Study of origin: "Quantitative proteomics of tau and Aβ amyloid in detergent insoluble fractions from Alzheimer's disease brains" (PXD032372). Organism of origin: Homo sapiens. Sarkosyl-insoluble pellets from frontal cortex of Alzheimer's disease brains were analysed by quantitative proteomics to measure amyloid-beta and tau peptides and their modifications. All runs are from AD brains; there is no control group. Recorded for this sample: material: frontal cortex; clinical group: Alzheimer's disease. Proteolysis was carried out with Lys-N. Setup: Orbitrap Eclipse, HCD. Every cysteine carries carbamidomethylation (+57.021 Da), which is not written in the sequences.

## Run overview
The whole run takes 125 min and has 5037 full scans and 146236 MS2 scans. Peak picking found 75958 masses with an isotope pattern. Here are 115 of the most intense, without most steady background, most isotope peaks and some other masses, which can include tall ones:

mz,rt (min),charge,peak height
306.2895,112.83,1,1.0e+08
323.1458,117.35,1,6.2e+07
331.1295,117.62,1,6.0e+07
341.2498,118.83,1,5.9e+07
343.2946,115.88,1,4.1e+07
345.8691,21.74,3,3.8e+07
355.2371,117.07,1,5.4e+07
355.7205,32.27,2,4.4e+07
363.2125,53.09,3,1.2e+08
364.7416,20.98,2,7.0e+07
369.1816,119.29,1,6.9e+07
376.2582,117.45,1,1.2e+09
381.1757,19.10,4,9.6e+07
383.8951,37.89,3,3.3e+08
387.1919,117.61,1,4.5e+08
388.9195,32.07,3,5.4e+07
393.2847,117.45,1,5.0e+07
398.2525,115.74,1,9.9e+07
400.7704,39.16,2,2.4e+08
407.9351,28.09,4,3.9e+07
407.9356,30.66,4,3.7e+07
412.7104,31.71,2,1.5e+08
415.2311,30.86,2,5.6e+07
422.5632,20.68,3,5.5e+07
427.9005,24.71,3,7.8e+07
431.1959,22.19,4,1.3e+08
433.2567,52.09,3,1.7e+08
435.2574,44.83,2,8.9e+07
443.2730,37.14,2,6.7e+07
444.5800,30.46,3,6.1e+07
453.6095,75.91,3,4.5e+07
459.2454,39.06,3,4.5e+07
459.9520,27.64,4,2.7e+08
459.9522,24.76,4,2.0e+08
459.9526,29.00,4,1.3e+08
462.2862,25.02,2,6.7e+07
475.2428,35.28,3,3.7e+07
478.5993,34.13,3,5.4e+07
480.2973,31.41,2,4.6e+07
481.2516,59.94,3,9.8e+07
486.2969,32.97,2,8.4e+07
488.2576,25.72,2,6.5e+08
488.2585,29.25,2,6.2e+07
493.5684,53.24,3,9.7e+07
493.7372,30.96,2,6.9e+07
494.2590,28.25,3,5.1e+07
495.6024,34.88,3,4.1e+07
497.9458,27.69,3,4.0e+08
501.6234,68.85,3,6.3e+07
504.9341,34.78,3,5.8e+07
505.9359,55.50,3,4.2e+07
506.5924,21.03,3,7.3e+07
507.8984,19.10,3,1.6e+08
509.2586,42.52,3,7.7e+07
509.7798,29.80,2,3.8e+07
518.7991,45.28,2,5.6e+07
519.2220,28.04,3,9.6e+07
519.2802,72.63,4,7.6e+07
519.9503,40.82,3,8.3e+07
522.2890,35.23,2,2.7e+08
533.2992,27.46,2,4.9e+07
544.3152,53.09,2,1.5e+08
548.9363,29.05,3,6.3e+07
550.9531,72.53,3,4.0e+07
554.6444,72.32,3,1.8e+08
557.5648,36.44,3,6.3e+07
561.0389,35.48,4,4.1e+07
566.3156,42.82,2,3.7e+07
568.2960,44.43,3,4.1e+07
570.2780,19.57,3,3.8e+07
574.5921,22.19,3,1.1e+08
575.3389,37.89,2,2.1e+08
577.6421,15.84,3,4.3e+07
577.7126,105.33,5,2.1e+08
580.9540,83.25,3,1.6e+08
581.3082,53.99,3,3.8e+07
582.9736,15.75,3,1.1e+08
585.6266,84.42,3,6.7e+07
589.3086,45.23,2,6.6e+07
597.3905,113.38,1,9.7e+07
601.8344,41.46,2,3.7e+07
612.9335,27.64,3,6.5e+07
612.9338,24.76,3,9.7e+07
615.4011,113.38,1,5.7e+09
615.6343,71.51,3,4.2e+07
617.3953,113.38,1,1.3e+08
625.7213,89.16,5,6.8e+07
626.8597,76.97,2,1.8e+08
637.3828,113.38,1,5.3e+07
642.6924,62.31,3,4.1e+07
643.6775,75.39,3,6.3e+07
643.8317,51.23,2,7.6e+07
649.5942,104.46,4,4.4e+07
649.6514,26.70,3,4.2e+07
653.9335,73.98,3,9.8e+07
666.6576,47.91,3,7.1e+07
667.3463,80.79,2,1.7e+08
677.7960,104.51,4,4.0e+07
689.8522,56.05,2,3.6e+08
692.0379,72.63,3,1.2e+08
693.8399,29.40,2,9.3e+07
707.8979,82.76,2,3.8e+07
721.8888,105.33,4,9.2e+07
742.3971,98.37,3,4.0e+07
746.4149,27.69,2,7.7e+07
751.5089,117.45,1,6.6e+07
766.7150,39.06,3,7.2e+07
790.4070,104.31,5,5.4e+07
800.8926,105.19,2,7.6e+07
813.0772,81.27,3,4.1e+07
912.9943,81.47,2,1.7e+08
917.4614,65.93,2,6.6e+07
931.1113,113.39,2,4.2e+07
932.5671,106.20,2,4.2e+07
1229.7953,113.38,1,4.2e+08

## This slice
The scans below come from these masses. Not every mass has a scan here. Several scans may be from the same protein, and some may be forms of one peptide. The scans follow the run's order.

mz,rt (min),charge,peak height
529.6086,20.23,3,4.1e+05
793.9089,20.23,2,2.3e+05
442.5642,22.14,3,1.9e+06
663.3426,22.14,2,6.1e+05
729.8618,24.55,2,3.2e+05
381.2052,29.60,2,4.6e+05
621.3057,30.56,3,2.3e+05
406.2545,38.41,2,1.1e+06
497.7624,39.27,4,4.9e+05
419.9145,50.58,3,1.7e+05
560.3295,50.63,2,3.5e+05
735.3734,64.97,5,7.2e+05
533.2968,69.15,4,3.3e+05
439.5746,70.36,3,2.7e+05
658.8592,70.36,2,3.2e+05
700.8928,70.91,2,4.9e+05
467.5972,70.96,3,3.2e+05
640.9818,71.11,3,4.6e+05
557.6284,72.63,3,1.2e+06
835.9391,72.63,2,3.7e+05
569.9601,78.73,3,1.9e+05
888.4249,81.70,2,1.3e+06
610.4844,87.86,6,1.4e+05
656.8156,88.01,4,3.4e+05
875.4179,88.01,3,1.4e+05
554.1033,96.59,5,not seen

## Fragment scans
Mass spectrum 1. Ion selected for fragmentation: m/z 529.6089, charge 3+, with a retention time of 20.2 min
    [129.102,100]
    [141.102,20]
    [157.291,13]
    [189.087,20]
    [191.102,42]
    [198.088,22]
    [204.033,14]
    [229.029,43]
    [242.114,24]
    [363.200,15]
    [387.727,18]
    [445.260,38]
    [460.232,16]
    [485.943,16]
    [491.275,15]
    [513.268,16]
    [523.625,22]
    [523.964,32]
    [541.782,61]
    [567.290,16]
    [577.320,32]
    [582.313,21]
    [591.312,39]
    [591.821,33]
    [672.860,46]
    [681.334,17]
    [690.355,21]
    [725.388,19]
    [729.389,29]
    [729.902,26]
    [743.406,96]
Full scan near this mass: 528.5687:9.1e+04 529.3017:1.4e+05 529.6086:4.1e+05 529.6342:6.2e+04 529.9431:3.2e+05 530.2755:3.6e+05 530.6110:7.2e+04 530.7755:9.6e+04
Best candidate: KKTGSPGSPGAGGVQSTA
Estimated confidence: 90%
Matched peaks: b2^2 = 129.102, int. ST = 189.087, y2 = 191.102, int. GSP = 242.114, b8-18^2 = 363.200, b12^2 = 513.268, b13^2 = 541.782, b14-18^2 = 582.313, b14^2 = 591.312, y8 = 690.355, b8-18 = 725.388, b8 = 743.406

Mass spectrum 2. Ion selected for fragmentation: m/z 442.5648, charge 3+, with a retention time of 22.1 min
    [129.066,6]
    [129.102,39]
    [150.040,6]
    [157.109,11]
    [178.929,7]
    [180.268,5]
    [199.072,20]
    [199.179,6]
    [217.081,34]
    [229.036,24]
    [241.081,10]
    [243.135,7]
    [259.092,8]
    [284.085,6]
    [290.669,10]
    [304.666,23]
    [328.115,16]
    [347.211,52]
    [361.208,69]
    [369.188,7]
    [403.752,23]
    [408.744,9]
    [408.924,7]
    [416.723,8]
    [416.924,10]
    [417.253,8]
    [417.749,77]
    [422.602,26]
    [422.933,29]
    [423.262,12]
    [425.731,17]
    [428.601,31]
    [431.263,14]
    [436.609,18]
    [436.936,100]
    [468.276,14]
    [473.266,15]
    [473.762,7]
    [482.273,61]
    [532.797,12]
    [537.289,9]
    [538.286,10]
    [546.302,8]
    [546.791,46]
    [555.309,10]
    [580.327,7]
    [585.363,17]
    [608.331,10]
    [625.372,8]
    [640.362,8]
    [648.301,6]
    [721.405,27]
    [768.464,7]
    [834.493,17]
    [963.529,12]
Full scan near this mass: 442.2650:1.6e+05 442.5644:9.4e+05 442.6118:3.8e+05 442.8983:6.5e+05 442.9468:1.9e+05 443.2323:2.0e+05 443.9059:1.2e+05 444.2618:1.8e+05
Best candidate: KRDHALLEEQS
Estimated confidence: 99%
Matched peaks: y2-17 = 217.081, b5^2 = 304.666, b6^2 = 361.208, b7-18^2 = 408.744, b7^2 = 417.749, b8-18^2 = 473.266, b8-17^2 = 473.762, b8^2 = 482.273, b4 = 537.289, b9-17^2 = 538.286, b9^2 = 546.791, a5 = 580.327, b5 = 608.331, b6 = 721.405, b7 = 834.493, b8 = 963.529

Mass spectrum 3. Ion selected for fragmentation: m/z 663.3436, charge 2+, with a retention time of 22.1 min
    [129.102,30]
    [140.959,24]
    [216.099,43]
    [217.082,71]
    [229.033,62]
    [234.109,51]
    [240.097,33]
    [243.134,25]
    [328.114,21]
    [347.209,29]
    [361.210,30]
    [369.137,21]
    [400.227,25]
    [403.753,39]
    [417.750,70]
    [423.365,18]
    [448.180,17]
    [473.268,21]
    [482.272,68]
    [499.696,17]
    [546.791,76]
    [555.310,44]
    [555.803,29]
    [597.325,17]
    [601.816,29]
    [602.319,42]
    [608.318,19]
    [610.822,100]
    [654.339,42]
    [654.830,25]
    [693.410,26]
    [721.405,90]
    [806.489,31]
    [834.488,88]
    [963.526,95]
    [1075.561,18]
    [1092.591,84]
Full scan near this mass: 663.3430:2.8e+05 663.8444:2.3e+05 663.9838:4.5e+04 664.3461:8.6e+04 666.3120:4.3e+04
Same neutral mass as scan 2, at another charge and at about the same time. Shared peaks include scan 2's b5, b6, b6^2, b7, b7^2, b8, b8^2 and b9^2.
Best candidate: KRDHALLEEQS
Estimated confidence: 99%
Matched peaks: y2-18 = 216.099, y2-17 = 217.082, y2 = 234.109, int. LE = 243.134, b6^2 = 361.210, b3 = 400.227, b7^2 = 417.750, b8-18^2 = 473.268, b8^2 = 482.272, b9^2 = 546.791, b10-18^2 = 601.816, b10-17^2 = 602.319, b5 = 608.318, b10^2 = 610.822, parent-18^2 = 654.339, parent-17^2 = 654.830, a6 = 693.410, b6 = 721.405, b7 = 834.488, b8 = 963.526, b9-17 = 1075.561, b9 = 1092.591

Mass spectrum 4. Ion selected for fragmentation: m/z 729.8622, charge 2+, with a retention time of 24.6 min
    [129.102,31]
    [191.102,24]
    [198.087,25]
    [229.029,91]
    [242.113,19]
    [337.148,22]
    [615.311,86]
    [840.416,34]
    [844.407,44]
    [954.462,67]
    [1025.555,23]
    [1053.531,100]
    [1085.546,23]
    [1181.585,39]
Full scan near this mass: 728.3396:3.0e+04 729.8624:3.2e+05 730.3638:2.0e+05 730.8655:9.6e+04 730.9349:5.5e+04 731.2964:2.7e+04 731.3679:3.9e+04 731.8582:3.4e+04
Best candidate: KTGSPGSPGAGGVQSTA
Estimated confidence: 90%
Matched peaks: y2 = 191.102, int. GSP = 242.113, b7 = 615.311, b10 = 840.416, y10 = 844.407, b12 = 954.462, b13 = 1053.531, b14 = 1181.585

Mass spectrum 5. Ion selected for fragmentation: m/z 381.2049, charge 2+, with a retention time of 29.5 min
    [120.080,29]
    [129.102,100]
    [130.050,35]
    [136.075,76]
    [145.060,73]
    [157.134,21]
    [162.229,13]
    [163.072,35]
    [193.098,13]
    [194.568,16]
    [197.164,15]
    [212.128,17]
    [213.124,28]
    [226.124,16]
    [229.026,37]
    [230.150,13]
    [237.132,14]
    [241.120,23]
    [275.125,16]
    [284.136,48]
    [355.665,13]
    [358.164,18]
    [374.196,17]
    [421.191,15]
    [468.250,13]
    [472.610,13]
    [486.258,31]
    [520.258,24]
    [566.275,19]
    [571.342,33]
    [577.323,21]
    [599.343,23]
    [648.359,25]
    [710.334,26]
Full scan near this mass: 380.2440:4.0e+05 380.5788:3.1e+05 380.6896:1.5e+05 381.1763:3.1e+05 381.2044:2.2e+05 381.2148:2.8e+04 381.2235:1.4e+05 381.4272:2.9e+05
Best candidate: EIKDIGS
Estimated confidence: 20%
Runners-up: KLDELGS, probability 20%; another sequence or form, probability 60%
Matched peaks for the first candidate: y2-18 = 145.060, y2 = 163.072, b4-18 = 468.250, b4 = 486.258, a5 = 571.342, b5 = 599.343

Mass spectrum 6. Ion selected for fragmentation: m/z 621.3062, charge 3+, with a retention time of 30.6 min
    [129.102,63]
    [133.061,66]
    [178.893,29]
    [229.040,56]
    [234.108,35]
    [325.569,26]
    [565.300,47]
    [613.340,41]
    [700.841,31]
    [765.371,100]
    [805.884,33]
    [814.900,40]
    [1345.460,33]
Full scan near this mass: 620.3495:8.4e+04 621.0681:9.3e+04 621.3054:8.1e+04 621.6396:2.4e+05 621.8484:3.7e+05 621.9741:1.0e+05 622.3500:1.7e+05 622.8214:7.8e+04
Best candidate: KLEESHNRFSATEVTN
Estimated confidence: 90%
Matched peaks: y1 = 133.061, y2 = 234.108, b12^2 = 700.841, b13^2 = 765.371, b14^2 = 814.900

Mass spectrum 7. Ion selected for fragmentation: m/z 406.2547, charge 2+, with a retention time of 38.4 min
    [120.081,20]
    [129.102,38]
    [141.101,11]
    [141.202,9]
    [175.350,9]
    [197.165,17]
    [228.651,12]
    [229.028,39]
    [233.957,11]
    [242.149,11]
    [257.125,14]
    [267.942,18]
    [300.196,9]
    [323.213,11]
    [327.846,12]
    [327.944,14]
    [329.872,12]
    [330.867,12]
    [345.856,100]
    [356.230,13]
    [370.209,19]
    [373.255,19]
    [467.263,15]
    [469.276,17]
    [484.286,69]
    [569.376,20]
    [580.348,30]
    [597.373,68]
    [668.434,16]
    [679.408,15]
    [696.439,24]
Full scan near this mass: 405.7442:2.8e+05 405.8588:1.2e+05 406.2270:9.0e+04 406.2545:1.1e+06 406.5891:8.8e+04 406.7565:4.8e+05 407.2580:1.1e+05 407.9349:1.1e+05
Best candidate: KVQQLVP
Estimated confidence: 70%
Runners-up: another sequence or form, probability 30%
Matched peaks: b3 = 356.230, int. QQL = 370.209, b4-17 = 467.263, int. VQQL = 469.276, b4 = 484.286, a5 = 569.376, b5-17 = 580.348, b5 = 597.373, b6-17 = 679.408, b6 = 696.439

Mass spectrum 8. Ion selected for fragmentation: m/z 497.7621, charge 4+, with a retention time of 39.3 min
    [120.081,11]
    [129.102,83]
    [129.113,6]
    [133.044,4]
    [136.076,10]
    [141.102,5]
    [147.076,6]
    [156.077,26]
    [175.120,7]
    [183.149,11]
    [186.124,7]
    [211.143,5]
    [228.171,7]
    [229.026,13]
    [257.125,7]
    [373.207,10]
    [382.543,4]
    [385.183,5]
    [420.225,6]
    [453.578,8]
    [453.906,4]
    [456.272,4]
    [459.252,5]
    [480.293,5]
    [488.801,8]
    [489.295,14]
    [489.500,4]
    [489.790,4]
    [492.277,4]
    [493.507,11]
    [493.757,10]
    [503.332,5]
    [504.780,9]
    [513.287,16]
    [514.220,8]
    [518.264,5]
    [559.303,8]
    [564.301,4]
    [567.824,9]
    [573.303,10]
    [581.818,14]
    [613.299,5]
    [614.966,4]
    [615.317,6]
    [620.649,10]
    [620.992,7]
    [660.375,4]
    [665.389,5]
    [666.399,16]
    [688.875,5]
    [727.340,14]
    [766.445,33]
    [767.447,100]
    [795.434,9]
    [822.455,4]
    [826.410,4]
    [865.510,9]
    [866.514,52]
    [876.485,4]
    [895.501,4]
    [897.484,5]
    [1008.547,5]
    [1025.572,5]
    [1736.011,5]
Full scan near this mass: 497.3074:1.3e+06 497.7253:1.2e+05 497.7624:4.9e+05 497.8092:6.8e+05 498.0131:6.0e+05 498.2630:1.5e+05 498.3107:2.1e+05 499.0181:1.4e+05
Best candidate: KGDRILEVNHVNVEGATH
Estimated confidence: 99%
Matched peaks: imm. R = 129.113, y1 = 156.077, b2 = 186.124, y2 = 257.125, y4 = 385.183, b8^2 = 456.272, b12^3 = 459.252, b13^3 = 492.277, parent-17^4 = 493.507, parent-17^4 M+1 = 493.757, b9-17^2 = 504.780, b9^2 = 513.287, y5 = 514.220, b10-17^2 = 573.303, b10^2 = 581.818, y6 = 613.299, y17^3 = 620.649, b6-17 = 666.399, y7 = 727.340, b7-17 = 795.434, y8 = 826.410, b9-17 = 1008.547, b9 = 1025.572

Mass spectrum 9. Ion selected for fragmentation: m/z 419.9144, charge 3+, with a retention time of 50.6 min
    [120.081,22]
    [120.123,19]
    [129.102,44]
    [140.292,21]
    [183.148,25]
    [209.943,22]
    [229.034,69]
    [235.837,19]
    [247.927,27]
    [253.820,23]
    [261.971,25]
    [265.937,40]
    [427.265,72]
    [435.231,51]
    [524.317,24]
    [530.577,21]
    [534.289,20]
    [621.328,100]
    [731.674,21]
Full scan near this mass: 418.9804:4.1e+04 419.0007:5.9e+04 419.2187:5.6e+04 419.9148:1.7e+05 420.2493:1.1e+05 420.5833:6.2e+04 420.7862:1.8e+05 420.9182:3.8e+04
Best candidate: KQAVPISVPRY
Estimated confidence: 90%
Matched peaks: b2-18^2 = 120.081, b4 = 427.265, y3 = 435.231, b5 = 524.317, y5 = 621.328

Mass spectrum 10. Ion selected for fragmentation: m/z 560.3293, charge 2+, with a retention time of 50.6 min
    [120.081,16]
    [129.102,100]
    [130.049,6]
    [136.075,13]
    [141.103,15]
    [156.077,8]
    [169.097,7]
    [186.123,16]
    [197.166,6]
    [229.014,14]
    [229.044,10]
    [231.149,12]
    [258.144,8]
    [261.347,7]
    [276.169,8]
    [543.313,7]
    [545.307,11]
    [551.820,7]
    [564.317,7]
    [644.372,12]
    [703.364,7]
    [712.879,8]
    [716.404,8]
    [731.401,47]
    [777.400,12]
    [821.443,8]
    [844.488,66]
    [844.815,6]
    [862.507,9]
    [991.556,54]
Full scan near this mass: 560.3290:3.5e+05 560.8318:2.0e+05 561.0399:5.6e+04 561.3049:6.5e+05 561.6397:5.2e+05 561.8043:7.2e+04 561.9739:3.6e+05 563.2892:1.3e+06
Best candidate: KFLSVLERQ
Estimated confidence: 99%
Matched peaks: imm. F = 120.081, y1-17 = 130.049, b2 = 276.169, y4 = 545.307, parent-17^2 = 551.820, y5 = 644.372, y6 = 731.401, y7 = 844.488, y8 = 991.556

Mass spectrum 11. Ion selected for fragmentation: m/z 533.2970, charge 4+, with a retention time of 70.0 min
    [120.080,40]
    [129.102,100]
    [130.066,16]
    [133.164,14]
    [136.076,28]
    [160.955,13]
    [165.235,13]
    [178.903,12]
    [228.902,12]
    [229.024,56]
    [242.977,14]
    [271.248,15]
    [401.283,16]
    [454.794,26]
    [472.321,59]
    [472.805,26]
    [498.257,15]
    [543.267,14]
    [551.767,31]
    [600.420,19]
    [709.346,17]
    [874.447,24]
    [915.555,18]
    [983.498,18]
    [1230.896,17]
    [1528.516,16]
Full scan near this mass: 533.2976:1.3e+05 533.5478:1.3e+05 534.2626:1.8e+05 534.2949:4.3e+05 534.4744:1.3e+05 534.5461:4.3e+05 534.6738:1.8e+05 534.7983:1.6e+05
Best candidate: KHRDYETATLSDIKALIR
Estimated confidence: 90%
Matched peaks: imm. Y = 136.076, y3 = 401.283, y4 = 472.321, b9^2 = 551.767, y5 = 600.420, b12^2 = 709.346, y8 = 915.555

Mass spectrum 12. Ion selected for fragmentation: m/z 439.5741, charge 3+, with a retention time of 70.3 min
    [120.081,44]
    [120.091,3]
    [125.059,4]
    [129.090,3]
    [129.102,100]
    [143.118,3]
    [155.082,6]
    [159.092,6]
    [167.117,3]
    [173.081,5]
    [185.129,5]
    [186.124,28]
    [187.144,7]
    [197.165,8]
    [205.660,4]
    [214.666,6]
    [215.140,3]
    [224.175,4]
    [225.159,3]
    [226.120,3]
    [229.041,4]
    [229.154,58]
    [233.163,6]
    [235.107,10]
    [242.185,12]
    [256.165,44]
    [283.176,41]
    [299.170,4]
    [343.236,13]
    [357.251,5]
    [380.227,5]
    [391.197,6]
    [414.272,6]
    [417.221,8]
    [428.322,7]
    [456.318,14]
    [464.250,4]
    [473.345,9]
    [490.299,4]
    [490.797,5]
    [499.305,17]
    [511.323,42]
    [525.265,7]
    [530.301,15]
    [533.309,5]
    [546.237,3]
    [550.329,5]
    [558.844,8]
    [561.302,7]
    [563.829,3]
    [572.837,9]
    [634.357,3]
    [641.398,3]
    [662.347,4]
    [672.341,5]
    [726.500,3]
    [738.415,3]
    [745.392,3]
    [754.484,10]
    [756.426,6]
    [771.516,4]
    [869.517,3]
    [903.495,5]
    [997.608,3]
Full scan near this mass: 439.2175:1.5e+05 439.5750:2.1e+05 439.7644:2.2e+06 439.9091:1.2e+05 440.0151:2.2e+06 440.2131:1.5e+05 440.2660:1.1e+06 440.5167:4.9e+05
Best candidate: KIPDWFLNRQ
Estimated confidence: 45%
Runners-up: another sequence or form, probability 55%
Matched peaks: imm. F = 120.081, imm. W = 159.092, b2-18 = 224.175, b2-17 = 225.159, b2 = 242.185, y3 = 417.221, y4 = 530.301
Probably co-isolated: KLTIQGLKDFTPGKPL, charge 4, m/z 439.76; its peaks: y2 = 229.154, b3 = 343.236, y3 = 357.251, y4 = 414.272, b4 = 456.318, y5 = 511.323, b6 = 641.398, b7 = 754.484, b9 = 997.608

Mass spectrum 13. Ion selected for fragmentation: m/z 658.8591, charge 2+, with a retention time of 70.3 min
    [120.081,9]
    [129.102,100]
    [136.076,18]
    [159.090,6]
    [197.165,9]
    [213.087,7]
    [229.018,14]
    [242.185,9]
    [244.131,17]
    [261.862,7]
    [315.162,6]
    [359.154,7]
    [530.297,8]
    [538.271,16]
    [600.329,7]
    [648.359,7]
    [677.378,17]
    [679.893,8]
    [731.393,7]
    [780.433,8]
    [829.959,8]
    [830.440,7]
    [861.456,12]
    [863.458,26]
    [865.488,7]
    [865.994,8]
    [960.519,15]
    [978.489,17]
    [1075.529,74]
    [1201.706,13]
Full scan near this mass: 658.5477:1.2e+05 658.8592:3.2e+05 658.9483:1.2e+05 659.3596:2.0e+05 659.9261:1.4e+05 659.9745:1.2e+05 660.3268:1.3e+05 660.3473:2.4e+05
Best candidate: KIPDWFLNRQ
Estimated confidence: 99%
Matched peaks: imm. F = 120.081, imm. W = 159.090, b2 = 242.185, y4 = 530.297, y8^2 = 538.271, y5 = 677.378, y6 = 863.458, y7 = 978.489, y8 = 1075.529

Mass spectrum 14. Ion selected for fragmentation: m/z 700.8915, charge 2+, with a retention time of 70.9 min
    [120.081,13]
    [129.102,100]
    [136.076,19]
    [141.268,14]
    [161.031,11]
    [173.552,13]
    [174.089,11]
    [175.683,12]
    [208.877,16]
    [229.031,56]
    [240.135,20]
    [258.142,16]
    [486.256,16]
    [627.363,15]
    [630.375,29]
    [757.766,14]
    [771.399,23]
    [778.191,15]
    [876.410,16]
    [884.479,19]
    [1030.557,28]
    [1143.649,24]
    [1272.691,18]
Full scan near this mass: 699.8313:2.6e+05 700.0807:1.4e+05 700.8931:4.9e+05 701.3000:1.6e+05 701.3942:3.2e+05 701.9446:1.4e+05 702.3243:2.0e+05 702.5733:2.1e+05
Best candidate: KEIDWVLLEQK
Estimated confidence: 99%
Matched peaks: y1-18 = 129.102, b2-18 = 240.135, b2 = 258.142, b4 = 486.256, y5 = 630.375, b6 = 771.399, b7 = 884.479, y8 = 1030.557, y9 = 1143.649, y10 = 1272.691

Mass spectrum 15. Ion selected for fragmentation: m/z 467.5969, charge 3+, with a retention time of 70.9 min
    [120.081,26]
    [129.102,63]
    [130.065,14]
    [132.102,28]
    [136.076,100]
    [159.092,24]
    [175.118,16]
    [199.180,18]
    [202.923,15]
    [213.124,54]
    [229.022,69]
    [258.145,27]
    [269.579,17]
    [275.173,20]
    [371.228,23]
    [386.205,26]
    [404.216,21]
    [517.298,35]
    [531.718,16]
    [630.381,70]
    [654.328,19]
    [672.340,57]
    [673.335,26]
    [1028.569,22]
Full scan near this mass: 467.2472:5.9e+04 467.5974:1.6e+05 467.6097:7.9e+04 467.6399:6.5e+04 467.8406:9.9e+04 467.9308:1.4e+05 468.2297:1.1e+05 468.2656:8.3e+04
Best candidate: KEIDWVLLEQK
Estimated confidence: 99%
Matched peaks: y1-18 = 129.102, imm. W = 159.092, b2 = 258.145, y2 = 275.173, b3 = 371.228, b6^2 = 386.205, y3 = 404.216, y4 = 517.298, y5 = 630.381, b5-18 = 654.328, b5 = 672.340

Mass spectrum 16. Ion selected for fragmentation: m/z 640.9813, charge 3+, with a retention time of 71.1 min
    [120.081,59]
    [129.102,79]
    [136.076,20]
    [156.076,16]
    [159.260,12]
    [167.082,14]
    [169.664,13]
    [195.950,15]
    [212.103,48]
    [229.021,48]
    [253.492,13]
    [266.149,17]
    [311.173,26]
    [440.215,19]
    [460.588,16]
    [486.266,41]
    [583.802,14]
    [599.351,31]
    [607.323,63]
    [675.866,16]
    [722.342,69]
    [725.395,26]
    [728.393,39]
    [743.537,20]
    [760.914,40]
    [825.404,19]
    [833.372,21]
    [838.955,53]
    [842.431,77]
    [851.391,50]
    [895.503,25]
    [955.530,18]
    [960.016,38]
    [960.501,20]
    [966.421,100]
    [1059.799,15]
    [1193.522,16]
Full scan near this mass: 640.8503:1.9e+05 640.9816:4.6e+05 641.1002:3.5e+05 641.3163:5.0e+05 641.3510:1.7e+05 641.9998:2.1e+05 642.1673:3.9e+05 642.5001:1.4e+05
Best candidate: KAGTQIENIDEDFRDGL
Estimated confidence: 99%
Matched peaks: b3-18^2 = 120.081, b5 = 486.266, b6 = 599.351, y5 = 607.323, y6 = 722.342, b7 = 728.393, b8-17 = 825.404, y7-18 = 833.372, b8 = 842.431, y7 = 851.391, b9 = 955.530, y8 = 966.421, y10 = 1193.522

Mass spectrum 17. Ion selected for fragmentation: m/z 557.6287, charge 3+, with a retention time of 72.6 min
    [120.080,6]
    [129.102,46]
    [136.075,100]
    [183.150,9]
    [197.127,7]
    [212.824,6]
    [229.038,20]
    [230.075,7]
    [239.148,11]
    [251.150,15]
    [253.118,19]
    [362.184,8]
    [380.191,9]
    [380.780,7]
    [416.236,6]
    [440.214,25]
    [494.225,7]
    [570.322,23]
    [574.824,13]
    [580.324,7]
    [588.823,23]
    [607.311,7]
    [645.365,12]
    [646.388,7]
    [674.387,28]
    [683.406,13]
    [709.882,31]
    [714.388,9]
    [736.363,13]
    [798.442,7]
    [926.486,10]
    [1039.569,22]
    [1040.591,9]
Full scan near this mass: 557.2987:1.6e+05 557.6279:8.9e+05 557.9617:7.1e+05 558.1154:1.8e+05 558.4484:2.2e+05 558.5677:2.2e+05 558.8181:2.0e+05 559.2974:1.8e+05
Best candidate: KQLEAIDQLHLEYA
Estimated confidence: 99%
Matched peaks: b2-18^2 = 120.080, imm. Y = 136.075, b2-18 = 239.148, int. LH = 251.150, y2 = 253.118, int. HLE = 380.191, b5 = 570.322, b10^2 = 588.823, b11^2 = 645.365, b6 = 683.406, b12^2 = 709.882, b7 = 798.442, b8 = 926.486, b9 = 1039.569

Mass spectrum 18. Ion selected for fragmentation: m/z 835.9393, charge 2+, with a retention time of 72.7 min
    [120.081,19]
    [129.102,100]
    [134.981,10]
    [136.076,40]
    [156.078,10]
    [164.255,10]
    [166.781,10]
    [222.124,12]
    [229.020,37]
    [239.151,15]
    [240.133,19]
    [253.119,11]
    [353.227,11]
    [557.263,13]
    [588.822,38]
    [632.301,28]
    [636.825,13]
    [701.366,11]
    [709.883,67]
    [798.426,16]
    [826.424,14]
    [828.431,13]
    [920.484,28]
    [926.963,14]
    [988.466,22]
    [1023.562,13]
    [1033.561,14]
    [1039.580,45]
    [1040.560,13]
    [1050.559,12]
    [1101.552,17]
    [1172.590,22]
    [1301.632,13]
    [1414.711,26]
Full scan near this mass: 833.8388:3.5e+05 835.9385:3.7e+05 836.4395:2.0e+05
The same neutral mass as scan 17, in a different charge state and at about the same time. Shared peaks include scan 17's b7, b9, b10^2, b12^2 and y2.
Best candidate: KQLEAIDQLHLEYA
Estimated confidence: 99%
Matched peaks: imm. Y = 136.076, b2-18 = 239.151, b2-17 = 240.133, y2 = 253.119, b10^2 = 588.822, y5 = 632.301, b12-17^2 = 701.366, b12^2 = 709.883, b7 = 798.426, y8 = 988.466, b9 = 1039.580, y9 = 1101.552, y10 = 1172.590, y11 = 1301.632, y12 = 1414.711

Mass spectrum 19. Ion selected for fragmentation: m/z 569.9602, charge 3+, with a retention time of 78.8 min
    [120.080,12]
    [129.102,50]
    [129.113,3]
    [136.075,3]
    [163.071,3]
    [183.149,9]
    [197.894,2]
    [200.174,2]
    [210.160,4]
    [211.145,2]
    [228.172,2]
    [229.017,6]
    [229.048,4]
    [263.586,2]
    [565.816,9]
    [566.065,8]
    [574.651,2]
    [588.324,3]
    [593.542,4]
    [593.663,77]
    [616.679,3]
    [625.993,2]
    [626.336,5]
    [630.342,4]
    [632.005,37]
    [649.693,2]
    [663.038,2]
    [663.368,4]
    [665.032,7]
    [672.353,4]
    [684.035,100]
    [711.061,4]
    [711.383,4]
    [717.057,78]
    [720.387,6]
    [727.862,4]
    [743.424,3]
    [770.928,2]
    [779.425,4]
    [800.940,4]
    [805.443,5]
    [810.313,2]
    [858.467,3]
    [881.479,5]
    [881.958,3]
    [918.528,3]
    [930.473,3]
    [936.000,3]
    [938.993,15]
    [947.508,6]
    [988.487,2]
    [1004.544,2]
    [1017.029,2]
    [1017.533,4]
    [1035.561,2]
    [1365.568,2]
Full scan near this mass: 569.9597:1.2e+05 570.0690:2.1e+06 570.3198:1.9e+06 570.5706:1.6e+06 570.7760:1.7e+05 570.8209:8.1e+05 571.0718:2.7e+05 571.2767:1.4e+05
Best candidate: none found

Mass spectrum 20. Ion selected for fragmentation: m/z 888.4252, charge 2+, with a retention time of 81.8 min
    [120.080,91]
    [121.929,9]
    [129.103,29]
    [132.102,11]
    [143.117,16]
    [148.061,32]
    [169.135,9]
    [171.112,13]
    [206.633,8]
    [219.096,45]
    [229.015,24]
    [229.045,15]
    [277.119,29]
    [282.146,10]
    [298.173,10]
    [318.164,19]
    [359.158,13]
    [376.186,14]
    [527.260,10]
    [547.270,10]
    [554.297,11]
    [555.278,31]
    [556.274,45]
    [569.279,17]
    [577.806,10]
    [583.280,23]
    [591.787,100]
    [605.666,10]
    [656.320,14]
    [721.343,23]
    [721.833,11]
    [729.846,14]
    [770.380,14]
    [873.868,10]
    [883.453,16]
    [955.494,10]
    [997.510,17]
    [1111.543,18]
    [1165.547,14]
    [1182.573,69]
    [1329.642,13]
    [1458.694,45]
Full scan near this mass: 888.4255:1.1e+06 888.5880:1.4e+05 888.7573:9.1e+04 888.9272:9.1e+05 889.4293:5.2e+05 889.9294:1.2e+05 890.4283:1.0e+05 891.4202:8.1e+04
Best candidate: KDDPVTNLNNAFEVAE
Estimated confidence: 99%
Matched peaks: imm. F = 120.080, int. VA-28 = 143.117, y1 = 148.061, int. VA = 171.112, y2 = 219.096, int. FE = 277.119, y3 = 318.164, b3 = 359.158, int. FEV = 376.186, b10-18^2 = 547.270, b5 = 555.278, b10^2 = 556.274, b11-17^2 = 583.280, b11^2 = 591.787, b6 = 656.320, b13-17^2 = 721.343, b13^2 = 729.846, b7 = 770.380, b8 = 883.453, b9 = 997.510, b10 = 1111.543, b11-17 = 1165.547, b11 = 1182.573, b12 = 1329.642, b13 = 1458.694

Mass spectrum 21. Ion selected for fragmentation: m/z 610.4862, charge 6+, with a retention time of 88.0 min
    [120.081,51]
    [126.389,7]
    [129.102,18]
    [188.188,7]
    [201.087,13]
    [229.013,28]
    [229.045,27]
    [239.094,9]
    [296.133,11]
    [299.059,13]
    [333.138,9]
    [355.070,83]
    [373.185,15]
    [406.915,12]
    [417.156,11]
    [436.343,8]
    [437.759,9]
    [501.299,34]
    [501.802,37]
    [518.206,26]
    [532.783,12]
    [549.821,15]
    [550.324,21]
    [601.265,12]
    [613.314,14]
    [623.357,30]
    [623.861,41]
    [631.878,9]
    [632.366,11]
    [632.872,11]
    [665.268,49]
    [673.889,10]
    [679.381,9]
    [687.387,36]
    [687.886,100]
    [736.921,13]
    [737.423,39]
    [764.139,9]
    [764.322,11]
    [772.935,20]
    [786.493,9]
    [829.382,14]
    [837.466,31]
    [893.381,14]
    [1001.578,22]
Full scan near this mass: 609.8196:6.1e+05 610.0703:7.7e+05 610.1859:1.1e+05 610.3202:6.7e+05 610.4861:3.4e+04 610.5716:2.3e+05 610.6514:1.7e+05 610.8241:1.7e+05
Best candidate: unassigned

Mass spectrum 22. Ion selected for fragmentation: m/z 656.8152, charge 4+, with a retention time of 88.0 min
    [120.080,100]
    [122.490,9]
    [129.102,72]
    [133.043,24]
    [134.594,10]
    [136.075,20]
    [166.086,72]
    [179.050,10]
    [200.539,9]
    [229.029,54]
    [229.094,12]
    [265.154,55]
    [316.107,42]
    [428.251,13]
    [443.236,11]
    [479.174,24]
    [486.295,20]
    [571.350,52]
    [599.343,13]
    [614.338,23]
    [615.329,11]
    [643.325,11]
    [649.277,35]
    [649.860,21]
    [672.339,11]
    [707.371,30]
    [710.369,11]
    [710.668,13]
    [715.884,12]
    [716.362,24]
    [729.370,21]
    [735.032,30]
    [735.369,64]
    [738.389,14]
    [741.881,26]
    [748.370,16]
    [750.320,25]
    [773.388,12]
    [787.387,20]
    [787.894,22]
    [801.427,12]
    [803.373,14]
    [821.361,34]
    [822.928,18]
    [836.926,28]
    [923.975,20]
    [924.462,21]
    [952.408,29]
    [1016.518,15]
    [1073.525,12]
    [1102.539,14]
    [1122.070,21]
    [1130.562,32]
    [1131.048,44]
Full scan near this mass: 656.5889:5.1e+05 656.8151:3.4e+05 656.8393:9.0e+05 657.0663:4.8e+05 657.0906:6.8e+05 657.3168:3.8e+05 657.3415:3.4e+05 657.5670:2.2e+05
Best candidate: KLDELGSKGLWADCVMATGLYHC
Estimated confidence: 99%
Matched peaks: imm. C(cam) = 133.043, imm. Y = 136.075, y1 = 179.050, y2 = 316.107, y3 = 479.174, b5 = 599.343, b11^2 = 614.338, y5 = 649.277, b12^2 = 649.860, b13^2 = 707.371, y6 = 750.320, b14^2 = 787.387, b14^2 M+1 = 787.894, y7 = 821.361, b15^2 = 836.926, y8 = 952.408, b20^2 = 1073.525

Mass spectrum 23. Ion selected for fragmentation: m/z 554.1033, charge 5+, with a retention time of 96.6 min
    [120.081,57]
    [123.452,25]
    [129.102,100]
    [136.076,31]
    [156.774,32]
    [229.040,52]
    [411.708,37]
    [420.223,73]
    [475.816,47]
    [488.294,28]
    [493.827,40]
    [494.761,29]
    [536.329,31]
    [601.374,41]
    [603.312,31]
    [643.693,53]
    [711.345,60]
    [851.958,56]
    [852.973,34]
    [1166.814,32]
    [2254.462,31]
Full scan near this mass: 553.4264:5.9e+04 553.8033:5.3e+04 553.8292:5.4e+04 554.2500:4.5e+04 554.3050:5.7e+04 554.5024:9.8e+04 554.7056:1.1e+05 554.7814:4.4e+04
Best candidate: KPRVNEDPKDALLREFQEEIARL
Estimated confidence: 60%
Runners-up: another sequence or form, probability 40%
Matched peaks: imm. F = 120.081, b7-17^2 = 411.708, b7^2 = 420.223, y8-17^2 = 494.761, y5 = 601.374, int. PRVNED = 711.345, y14^2 = 851.958

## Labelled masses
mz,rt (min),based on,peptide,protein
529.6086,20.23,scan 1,KKTGSPGSPGAGGVQSTA,DYNC1LI2
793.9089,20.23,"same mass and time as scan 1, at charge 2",KKTGSPGSPGAGGVQSTA,DYNC1LI2
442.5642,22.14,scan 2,KRDHALLEEQS,ACTN4
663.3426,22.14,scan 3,KRDHALLEEQS,ACTN4
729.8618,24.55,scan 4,KTGSPGSPGAGGVQSTA,DYNC1LI2
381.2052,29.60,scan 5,EIKDIGS (only a guess),-
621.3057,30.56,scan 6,KLEESHNRFSATEVTN,CCAR2
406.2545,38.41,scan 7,KVQQLVP (uncertain),"ACTN4, if the peptide is right"
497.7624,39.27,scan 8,KGDRILEVNHVNVEGATH,SNX27
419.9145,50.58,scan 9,KQAVPISVPRY,SNX27
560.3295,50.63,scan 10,KFLSVLERQ,EPHX1
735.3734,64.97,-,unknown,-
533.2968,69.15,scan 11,KHRDYETATLSDIKALIR,ACTN4
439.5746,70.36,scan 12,KIPDWFLNRQ (only a guess),"RPS18, if the peptide is right"
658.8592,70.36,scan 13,KIPDWFLNRQ,RPS18
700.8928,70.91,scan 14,KEIDWVLLEQK,PRKCE
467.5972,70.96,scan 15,KEIDWVLLEQK,PRKCE
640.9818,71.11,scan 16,KAGTQIENIDEDFRDGL,ACTN4
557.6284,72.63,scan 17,KQLEAIDQLHLEYA,ACTN4
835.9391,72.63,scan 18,KQLEAIDQLHLEYA,ACTN4
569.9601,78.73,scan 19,unknown,-
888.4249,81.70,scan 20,KDDPVTNLNNAFEVAE,ACTN4
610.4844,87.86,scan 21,unknown,-
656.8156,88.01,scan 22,KLDELGSKGLWADCVMATGLYHC,CLDN11
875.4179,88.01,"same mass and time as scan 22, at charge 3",KLDELGSKGLWADCVMATGLYHC,CLDN11
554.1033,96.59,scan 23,KPRVNEDPKDALLREFQEEIARL (uncertain),"KIF3B, if the peptide is right"

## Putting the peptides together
- Scans 1 and 4: 2 peptides of Cytoplasmic dynein 1 light intermediate chain 2 (DYNC1LI2, O43237). These scans cover residues 439-456 of its 492 residues.
- Scans 2, 3, 11, 16, 17, 18 and 20: 5 peptides of Alpha-actinin-4 (ACTN4, O43707). These scans cover residues 66-82, 217-232, 437-454, 521-534 and 632-642 of its 911 residues. Scan 7 may belong here too.
- Scans 8 and 9: 2 peptides of Sorting nexin-27 (SNX27, Q96L92). These scans cover residues 97-114 and 160-170 of its 541 residues.